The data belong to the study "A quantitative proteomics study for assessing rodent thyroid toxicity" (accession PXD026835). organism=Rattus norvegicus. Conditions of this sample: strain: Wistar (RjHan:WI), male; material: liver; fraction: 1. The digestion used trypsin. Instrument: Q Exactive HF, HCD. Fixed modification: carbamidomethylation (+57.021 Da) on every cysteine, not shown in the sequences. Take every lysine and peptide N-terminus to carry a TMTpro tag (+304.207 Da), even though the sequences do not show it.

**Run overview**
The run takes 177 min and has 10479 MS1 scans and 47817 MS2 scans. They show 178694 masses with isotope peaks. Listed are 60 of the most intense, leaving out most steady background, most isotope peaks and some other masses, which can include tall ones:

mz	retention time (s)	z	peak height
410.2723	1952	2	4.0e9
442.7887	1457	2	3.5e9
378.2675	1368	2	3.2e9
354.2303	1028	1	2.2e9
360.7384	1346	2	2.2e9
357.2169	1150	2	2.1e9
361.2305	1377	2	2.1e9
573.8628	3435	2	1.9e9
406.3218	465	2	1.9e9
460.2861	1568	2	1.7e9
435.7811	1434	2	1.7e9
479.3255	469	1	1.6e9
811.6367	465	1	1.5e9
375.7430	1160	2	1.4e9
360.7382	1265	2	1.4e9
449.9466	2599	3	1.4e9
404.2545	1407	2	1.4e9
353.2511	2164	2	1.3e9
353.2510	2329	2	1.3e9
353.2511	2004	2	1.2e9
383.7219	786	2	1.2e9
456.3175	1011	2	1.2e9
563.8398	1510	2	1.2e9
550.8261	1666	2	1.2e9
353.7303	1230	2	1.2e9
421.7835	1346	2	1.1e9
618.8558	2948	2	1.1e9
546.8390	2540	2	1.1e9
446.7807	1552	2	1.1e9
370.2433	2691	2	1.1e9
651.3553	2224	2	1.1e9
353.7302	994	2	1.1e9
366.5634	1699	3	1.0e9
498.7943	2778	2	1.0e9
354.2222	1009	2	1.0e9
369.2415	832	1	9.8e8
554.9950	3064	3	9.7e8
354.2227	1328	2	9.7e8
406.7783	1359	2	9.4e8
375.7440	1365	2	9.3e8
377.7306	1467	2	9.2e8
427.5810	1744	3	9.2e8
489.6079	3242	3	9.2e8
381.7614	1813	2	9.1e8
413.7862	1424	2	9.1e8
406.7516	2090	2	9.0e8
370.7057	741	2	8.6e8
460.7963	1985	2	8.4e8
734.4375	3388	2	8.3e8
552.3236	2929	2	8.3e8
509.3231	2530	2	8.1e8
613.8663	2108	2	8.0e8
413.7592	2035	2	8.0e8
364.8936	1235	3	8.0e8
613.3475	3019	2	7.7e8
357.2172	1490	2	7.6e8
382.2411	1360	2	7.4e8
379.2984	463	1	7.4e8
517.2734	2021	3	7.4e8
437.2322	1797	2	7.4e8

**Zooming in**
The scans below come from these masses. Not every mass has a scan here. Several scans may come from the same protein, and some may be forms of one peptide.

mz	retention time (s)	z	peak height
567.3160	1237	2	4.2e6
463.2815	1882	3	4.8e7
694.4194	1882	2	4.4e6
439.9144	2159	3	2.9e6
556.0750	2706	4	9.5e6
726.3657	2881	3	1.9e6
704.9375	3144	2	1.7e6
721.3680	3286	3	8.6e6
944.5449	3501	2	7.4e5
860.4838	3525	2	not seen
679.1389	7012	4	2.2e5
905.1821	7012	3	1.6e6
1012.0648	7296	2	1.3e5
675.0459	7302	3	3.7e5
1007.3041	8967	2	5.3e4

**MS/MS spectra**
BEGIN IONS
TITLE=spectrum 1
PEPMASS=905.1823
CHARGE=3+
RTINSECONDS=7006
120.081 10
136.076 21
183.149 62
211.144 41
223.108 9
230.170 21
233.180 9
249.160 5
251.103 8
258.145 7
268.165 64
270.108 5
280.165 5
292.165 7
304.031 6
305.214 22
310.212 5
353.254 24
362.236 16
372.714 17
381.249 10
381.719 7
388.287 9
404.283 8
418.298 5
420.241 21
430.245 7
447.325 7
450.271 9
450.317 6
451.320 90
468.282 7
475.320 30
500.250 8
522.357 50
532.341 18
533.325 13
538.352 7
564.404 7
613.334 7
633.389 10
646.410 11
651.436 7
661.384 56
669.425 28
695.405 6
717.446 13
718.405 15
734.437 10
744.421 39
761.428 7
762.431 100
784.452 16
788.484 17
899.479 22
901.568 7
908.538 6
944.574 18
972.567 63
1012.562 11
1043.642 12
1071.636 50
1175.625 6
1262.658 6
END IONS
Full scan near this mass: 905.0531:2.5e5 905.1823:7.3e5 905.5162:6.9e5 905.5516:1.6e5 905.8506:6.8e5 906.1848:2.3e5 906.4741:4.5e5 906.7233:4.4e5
Interpretation: GIGETPIVPLGISYLDDFAK
Reliability: 99%
Lower-ranked matches: n/a
Assigned peaks: imm F (120.081), imm Y (136.076), int(PI-CO) (183.149), int(PI) (211.144), int(SY-CO) (223.108), int(SY) (251.103), int(GIS) (258.145), int(PLG) (268.165), intact tag (305.214), int(PIV) (310.212), b1 (362.236), int(PLGI) (381.249), a2 (447.325), y1 (451.320), int(PLGIS) (468.282), b2 (475.320), y2 (522.357), b3 (532.341), a4 (633.389), b4 (661.384), y3 (669.425), a5 (734.437), b5-H2O (744.421), b5 (762.431), y4 (784.452), y5 (899.479), a7 (944.574), b7 (972.567), y6 (1012.562), a8 (1043.642), b8 (1071.636), y7 (1175.625), y8 (1262.658)

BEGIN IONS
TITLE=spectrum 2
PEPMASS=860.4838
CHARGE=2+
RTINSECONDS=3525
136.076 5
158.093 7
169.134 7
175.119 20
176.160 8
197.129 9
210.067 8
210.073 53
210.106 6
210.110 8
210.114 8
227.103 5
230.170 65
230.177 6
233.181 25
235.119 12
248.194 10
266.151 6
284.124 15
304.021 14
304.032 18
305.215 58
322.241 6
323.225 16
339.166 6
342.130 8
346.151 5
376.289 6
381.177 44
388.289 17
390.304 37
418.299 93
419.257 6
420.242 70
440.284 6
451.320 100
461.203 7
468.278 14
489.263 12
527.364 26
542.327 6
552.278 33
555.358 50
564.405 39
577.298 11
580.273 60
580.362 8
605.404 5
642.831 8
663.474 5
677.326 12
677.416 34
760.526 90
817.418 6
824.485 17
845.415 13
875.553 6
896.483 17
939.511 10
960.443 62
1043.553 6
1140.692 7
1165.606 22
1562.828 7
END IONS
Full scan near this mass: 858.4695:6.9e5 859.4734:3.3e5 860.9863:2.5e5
Interpretation: DCPPADPVIK
Reliability: 99%
Lower-ranked matches: n/a
Assigned peaks: int(PPA) (266.151), int(PAD) (284.124), intact tag (305.215), int(PPAD) (381.177), b1 (420.242), y1 (451.320), a2 (552.278), y2 (564.405), int(PPADPV) (577.298), b2 (580.273), y3 (663.474), b3 (677.326), y4 (760.526), a5 (817.418), b5 (845.415), y5 (875.553), b6 (960.443), y8 (1140.692)

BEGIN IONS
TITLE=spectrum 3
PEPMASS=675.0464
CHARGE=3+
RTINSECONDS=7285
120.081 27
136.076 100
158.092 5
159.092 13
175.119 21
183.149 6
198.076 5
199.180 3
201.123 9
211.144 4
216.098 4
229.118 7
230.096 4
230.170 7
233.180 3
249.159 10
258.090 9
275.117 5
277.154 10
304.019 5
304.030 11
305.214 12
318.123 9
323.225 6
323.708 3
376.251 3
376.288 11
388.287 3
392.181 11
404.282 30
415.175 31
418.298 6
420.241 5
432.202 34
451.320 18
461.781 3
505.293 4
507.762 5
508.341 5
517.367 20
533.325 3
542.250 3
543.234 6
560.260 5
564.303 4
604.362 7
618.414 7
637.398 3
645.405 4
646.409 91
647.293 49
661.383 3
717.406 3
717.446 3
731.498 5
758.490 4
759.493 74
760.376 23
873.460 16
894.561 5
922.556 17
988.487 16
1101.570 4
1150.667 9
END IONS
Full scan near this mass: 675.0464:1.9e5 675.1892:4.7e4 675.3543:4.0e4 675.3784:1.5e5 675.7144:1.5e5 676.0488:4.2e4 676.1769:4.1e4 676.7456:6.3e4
Interpretation: VLELYLDLLSQPCR
Reliability: 99%
Lower-ranked matches: n/a
Assigned peaks: imm Y (136.076), y1-NH3 (158.092), y1 (175.119), int(LS) (201.123), int(SQ) (216.098), int(LD) (229.118), int(PC-CO) (230.096), int(LY-CO) (249.159), int(PC) (258.090), int(LY) (277.154), intact tag (305.214), y2-NH3 (318.123), a1 (376.288), int(YLD) (392.181), b1 (404.282), y3-NH3 (415.175), y3 (432.202), b2 (517.367), y4-H2O (542.250), y4-NH3 (543.234), y4 (560.260), a3 (618.414), b3 (646.409), y5 (647.293), a4 (731.498), b4 (759.493), y6 (760.376), y7 (873.460), a5 (894.561), b5 (922.556), y8 (988.487), y9 (1101.570), b7 (1150.667)

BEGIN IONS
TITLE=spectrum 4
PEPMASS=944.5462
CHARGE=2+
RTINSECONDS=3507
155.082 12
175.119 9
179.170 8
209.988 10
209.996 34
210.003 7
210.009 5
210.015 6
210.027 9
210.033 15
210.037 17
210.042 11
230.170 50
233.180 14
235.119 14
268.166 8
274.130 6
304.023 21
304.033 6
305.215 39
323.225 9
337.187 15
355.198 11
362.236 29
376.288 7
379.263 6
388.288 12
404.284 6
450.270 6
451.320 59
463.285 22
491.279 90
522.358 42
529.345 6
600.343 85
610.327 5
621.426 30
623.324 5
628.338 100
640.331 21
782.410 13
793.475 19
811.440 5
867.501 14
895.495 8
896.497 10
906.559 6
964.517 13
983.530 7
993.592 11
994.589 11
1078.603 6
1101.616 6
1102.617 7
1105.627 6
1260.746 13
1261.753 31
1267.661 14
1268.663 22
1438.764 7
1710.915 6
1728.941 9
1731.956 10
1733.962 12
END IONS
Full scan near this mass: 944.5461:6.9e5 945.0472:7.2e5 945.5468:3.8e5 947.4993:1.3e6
Interpretation: GEHPGLSIGDVAK
Reliability: 99%
Lower-ranked matches: n/a
Assigned peaks: int(PG) (155.082), int(HP) (235.119), int(PGL) (268.166), intact tag (305.215), int(PGLS) (355.198), b1 (362.236), y1 (451.320), a2 (463.285), b2 (491.279), y2 (522.358), a3 (600.343), b3-H2O (610.327), y3 (621.426), b3 (628.338), b5 (782.410), y5 (793.475), a6 (867.501), b6 (895.495), y6 (906.559), b7-H2O (964.517), y7 (993.592), y7 isotope (994.589), y10 (1260.746), b10 (1267.661), b10 isotope (1268.663)

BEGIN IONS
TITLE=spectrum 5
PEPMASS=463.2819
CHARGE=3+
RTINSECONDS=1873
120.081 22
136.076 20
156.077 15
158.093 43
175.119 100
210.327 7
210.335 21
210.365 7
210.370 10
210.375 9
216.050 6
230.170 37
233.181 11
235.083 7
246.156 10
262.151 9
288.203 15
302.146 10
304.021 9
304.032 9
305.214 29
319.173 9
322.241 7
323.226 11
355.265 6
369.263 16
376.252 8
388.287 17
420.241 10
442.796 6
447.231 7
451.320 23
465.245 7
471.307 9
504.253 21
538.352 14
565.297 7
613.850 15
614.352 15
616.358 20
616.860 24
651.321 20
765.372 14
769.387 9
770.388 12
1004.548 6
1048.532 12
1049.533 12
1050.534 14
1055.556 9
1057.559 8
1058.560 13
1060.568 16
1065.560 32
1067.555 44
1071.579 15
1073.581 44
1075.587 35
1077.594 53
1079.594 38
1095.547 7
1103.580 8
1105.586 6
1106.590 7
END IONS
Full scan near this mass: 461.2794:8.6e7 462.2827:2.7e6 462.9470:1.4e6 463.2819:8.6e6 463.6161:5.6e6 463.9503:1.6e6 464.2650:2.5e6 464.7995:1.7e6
Interpretation: KFGQGSR
Reliability: 99%
Lower-ranked matches: n/a
Assigned peaks: imm F (120.081), y1-NH3 (158.093), y1 (175.119), y2 (262.151), y3-NH3 (302.146), intact tag (305.214), y3 (319.173), b1(2+) (369.263), b2(2+) (442.796), y4 (447.231), b3(2+) (471.307), y5 (504.253), y6 (651.321)

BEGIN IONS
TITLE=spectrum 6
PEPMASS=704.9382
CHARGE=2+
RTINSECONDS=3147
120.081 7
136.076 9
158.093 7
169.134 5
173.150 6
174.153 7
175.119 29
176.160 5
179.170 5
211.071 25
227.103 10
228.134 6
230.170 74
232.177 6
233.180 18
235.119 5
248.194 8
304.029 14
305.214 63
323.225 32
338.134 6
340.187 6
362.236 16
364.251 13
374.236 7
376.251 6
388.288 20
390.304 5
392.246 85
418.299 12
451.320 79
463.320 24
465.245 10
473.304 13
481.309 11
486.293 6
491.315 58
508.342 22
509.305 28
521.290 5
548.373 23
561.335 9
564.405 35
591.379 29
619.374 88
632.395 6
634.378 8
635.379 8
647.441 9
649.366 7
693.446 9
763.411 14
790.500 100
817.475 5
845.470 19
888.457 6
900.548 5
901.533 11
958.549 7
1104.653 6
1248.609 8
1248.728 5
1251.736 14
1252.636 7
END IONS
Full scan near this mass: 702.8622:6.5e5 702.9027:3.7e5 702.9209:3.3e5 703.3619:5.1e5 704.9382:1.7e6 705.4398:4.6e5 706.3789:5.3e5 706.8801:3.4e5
Interpretation: SVQPELK
Reliability: 99%
Lower-ranked matches: n/a
Assigned peaks: int(PE) (227.103), int(VQ) (228.134), intact tag (305.214), int(PEL) (340.187), a1 (364.251), b1 (392.246), y1 (451.320), a2 (463.320), b2-H2O (473.304), b2 (491.315), y2 (564.405), a3 (591.379), b3 (619.374), y3 (693.446), y4 (790.500), a5 (817.475), b5 (845.470), y5-H2O (900.548), y5-NH3 (901.533), b6 (958.549)

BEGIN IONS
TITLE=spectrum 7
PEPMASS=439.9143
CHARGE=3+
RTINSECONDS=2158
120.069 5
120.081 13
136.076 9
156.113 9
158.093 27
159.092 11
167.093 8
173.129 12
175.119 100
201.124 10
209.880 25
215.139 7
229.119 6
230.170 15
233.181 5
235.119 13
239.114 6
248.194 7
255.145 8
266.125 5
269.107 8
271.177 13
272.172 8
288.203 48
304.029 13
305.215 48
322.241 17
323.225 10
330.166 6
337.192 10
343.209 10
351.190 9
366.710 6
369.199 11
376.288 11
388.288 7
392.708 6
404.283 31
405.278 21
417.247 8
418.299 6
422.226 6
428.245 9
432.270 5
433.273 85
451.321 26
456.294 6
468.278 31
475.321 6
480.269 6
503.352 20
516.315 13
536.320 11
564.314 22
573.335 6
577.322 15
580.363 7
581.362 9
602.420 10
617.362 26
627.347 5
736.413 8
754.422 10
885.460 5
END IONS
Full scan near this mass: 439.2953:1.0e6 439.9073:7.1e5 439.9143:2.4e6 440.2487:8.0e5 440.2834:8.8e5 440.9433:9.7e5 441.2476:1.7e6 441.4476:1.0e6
Interpretation: QMHTVELR
Reliability: 99%
Lower-ranked matches: n/a
Assigned peaks: y1-NH3 (158.093), int(TV-CO) (173.129), y1 (175.119), int(TV) (201.124), int(VE) (229.119), int(HT) (239.114), int(MH) (269.107), y2-NH3 (271.177), y2 (288.203), intact tag (305.215), int(TVE) (330.166), b3(2+) (351.190), y6-NH3(2+) (369.199), b4-H2O(2+) (392.708), a1 (405.278), y3 (417.247), b1 (433.273), y4 (516.315), a2 (536.320), b2 (564.314), y5 (617.362), y6-H2O (736.413), y6 (754.422), y7 (885.460)

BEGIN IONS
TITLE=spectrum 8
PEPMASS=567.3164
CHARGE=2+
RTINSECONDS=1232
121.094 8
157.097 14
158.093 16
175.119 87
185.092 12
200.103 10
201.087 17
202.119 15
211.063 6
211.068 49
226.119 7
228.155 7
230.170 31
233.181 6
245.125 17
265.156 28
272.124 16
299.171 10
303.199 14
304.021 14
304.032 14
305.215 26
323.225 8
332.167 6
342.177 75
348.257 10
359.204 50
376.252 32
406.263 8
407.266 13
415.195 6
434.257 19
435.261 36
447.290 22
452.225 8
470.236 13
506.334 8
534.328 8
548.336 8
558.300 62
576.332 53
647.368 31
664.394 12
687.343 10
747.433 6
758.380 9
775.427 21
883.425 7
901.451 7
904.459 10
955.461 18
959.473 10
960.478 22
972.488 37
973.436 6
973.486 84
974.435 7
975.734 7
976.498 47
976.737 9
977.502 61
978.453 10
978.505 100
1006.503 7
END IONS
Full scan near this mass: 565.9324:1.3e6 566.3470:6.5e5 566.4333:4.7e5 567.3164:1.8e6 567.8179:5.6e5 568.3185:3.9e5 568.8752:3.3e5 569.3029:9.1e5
Interpretation: AAEAQPSR
Reliability: 99%
Lower-ranked matches: n/a
Assigned peaks: y1-NH3 (158.093), y1 (175.119), y2-NH3 (245.125), int(AEA) (272.124), intact tag (305.215), y3-NH3 (342.177), a1 (348.257), y3 (359.204), b1 (376.252), b2 (447.290), y4-NH3 (470.236), a3 (548.336), y5 (558.300), b3 (576.332), b4 (647.368), y6 (687.343), a5 (747.433), y7 (758.380), b5 (775.427)

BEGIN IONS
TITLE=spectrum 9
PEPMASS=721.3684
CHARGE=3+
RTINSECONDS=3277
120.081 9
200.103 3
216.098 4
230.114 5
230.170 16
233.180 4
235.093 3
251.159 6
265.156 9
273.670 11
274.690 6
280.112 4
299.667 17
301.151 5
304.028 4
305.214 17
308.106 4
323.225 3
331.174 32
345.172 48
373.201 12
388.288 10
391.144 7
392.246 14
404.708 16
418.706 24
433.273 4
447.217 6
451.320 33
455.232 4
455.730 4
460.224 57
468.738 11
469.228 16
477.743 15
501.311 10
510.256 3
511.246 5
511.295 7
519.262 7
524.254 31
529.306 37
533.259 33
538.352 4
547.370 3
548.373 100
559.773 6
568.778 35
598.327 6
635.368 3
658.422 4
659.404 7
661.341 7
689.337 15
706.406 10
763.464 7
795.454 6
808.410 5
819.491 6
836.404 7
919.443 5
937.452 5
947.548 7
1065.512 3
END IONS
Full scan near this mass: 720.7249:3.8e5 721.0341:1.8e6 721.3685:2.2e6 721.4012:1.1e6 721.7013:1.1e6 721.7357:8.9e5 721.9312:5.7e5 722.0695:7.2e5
Interpretation: SHCFTQAMMSQPK via the M+1 peak
Reliability: 99%
Lower-ranked matches: n/a
Assigned peaks: imm F (120.081), int(QA) (200.103), int(SQ) (216.098), int(TQ) (230.114), b2(2+) (265.156), y2(2+) (274.690), int(CF-CO) (280.112), int(TQA) (301.151), intact tag (305.214), int(CF) (308.106), b3(2+) (345.172), b1 (392.246), b4(2+) (418.706), y1 (451.320), b5-H2O(2+) (460.224), b5(2+) (469.228), a2 (501.311), b2-H2O (511.295), b6-H2O(2+) (524.254), b2 (529.306), b6(2+) (533.259), y2 (548.373), b7-H2O(2+) (559.773), b7(2+) (568.778), y3-H2O (658.422), y3-NH3 (659.404), a3 (661.341), b3 (689.337), y4 (763.464), a4 (808.410), b4 (836.404), b5-H2O (919.443), b5 (937.452), b6 (1065.512)

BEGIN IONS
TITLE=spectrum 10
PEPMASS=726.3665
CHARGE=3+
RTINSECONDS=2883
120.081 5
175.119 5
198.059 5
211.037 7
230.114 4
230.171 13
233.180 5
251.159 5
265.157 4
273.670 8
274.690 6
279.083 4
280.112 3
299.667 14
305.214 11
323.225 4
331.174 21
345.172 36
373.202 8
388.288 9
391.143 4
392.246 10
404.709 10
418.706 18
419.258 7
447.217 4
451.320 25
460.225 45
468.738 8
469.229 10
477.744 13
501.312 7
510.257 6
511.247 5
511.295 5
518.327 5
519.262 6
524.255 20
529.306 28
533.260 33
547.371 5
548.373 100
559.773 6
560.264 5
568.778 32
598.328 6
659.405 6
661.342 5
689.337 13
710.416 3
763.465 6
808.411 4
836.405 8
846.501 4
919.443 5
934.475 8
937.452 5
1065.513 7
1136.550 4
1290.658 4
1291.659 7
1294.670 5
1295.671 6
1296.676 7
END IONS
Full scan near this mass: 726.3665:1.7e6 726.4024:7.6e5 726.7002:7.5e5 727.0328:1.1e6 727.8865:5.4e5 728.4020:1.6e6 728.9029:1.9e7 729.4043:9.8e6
Interpretation: SHCFTQAMM[Oxidation]SQPK
Reliability: 50%
Lower-ranked matches: SHCFTQAM[Oxidation]MSQPK (confidence 45%)
Assigned peaks, assuming the first: imm F (120.081), int(TQ) (230.114), b2(2+) (265.157), y2(2+) (274.690), int(MM[Oxidation]) (279.083), intact tag (305.214), b3(2+) (345.172), b1 (392.246), b4(2+) (418.706), y1 (451.320), b5-H2O(2+) (460.225), b5(2+) (469.229), a2 (501.312), b2-H2O (511.295), b6-H2O(2+) (524.255), b2 (529.306), b6(2+) (533.260), y2 (548.373), b7-H2O(2+) (559.773), b7-NH3(2+) (560.264), b7(2+) (568.778), y3-NH3 (659.405), a3 (661.342), b3 (689.337), y4 (763.465), a4 (808.411), b4 (836.405), y5-CH4SO (846.501), b5-H2O (919.443), b5 (937.452), b6 (1065.513), b7 (1136.550)

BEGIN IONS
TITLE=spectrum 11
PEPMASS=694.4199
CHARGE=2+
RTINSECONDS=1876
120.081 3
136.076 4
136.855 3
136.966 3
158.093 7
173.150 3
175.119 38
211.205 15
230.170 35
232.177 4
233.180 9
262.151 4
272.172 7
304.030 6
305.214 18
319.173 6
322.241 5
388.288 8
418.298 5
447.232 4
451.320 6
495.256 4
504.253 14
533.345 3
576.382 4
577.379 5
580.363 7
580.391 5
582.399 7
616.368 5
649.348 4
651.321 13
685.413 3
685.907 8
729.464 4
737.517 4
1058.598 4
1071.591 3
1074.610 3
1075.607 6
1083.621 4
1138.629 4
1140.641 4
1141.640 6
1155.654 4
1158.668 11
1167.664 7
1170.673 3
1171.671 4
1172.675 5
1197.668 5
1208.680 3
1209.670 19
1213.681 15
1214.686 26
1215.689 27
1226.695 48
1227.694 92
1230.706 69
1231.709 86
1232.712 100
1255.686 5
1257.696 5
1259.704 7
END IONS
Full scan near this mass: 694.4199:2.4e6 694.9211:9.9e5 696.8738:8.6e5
Same neutral mass as scan 5, in a different charge state and at about the same time. The peaks in common include scan 5's y1, y2, y3, y4, y5 and y6.
Interpretation: KFGQGSR
Reliability: 90%
Lower-ranked matches: n/a
Assigned peaks: imm F (120.081), y1-NH3 (158.093), y1 (175.119), y2 (262.151), intact tag (305.214), y3 (319.173), y4 (447.232), y5 (504.253), y6 (651.321), precursor-H2O(2+) (685.413), precursor-NH3(2+) (685.907), b1 (737.517)

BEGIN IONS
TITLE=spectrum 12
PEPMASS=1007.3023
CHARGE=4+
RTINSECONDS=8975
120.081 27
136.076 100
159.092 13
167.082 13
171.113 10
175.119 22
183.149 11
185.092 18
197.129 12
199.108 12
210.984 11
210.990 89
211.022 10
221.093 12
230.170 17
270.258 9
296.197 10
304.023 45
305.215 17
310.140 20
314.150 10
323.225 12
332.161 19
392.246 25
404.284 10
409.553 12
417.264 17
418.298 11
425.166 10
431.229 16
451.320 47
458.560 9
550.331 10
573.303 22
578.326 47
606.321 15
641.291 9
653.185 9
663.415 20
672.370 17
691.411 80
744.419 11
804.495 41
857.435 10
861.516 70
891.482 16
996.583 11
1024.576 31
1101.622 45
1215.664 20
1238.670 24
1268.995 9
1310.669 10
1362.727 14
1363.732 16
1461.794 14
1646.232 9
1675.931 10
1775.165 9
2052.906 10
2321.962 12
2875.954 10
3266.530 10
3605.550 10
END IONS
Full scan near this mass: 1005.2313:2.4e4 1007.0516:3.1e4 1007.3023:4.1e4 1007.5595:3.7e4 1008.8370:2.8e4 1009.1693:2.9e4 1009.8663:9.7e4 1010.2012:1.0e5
Interpretation: SWLLGYVDPTEPSFVAAVLTIVFNPLFWNVVAR via the M+1 peak
Reliability: 90%
Lower-ranked matches: n/a
Assigned peaks: imm F (120.081), imm Y (136.076), imm W (159.092), int(PS-H2O) (167.082), int(LG) (171.113), y1 (175.119), int(PS) (185.092), int(PT) (199.108), int(GY) (221.093), intact tag (305.215), int(PSF-H2O) (314.150), int(PSF) (332.161), b1 (392.246), int(PSFV) (431.229), a2 (550.331), int(PSFVAA) (573.303), b2 (578.326), a3 (663.415), b3 (691.411), y6 (744.419), b4 (804.495), b5 (861.516), y7 (891.482), a6 (996.583), b6 (1024.576), y9 (1101.622), y10 (1215.664), b8 (1238.670), y11 (1362.727), y11 isotope (1363.732), y12 (1461.794), y14 (1675.931)

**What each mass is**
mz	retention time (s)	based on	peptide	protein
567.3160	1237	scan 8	AAEAQPSR	Slco1b2
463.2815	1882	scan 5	KFGQGSR	Rps29
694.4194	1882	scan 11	KFGQGSR	Rps29
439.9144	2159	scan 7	QMHTVELR	Gstt1
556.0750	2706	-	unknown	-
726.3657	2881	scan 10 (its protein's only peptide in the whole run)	SHCFTQAMM[Oxidation]SQPK (site uncertain)	Pemt (rests on one peptide)
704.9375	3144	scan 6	SVQPELK	Slco1b2
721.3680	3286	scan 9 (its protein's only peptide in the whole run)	SHCFTQAMMSQPK via the M+1 peak	Pemt (rests on one peptide)
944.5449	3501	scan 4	GEHPGLSIGDVAK	Hmgb1
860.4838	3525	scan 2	DCPPADPVIK	Gstt1
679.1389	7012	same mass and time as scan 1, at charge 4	GIGETPIVPLGISYLDDFAK	Slco1b2
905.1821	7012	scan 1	GIGETPIVPLGISYLDDFAK	Slco1b2
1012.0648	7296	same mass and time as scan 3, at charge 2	VLELYLDLLSQPCR	Gstt1
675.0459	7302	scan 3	VLELYLDLLSQPCR	Gstt1
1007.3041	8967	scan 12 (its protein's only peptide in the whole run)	SWLLGYVDPTEPSFVAAVLTIVFNPLFWNVVAR via the M+1 peak	Pemt (rests on one peptide)

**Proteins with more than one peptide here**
- Scans 1, 6 and 8: 3 peptides of Solute carrier organic anion transporter family member 1B2 (Slco1b2, Q9QZX8). These scans cover residues 10-17, 179-198 and 556-562 of its 687 residues.
- Scans 2, 3 and 7: 3 peptides of Glutathione S-transferase theta-1 (Gstt1, Q01579). These scans cover residues 2-15, 29-36 and 219-228 of its 240 residues.
- Scans 9, 10 and 12: 2 peptides of Phosphatidylethanolamine N-methyltransferase (Pemt, Q08388). These scans cover residues 2-34 and 68-80 of its 199 residues.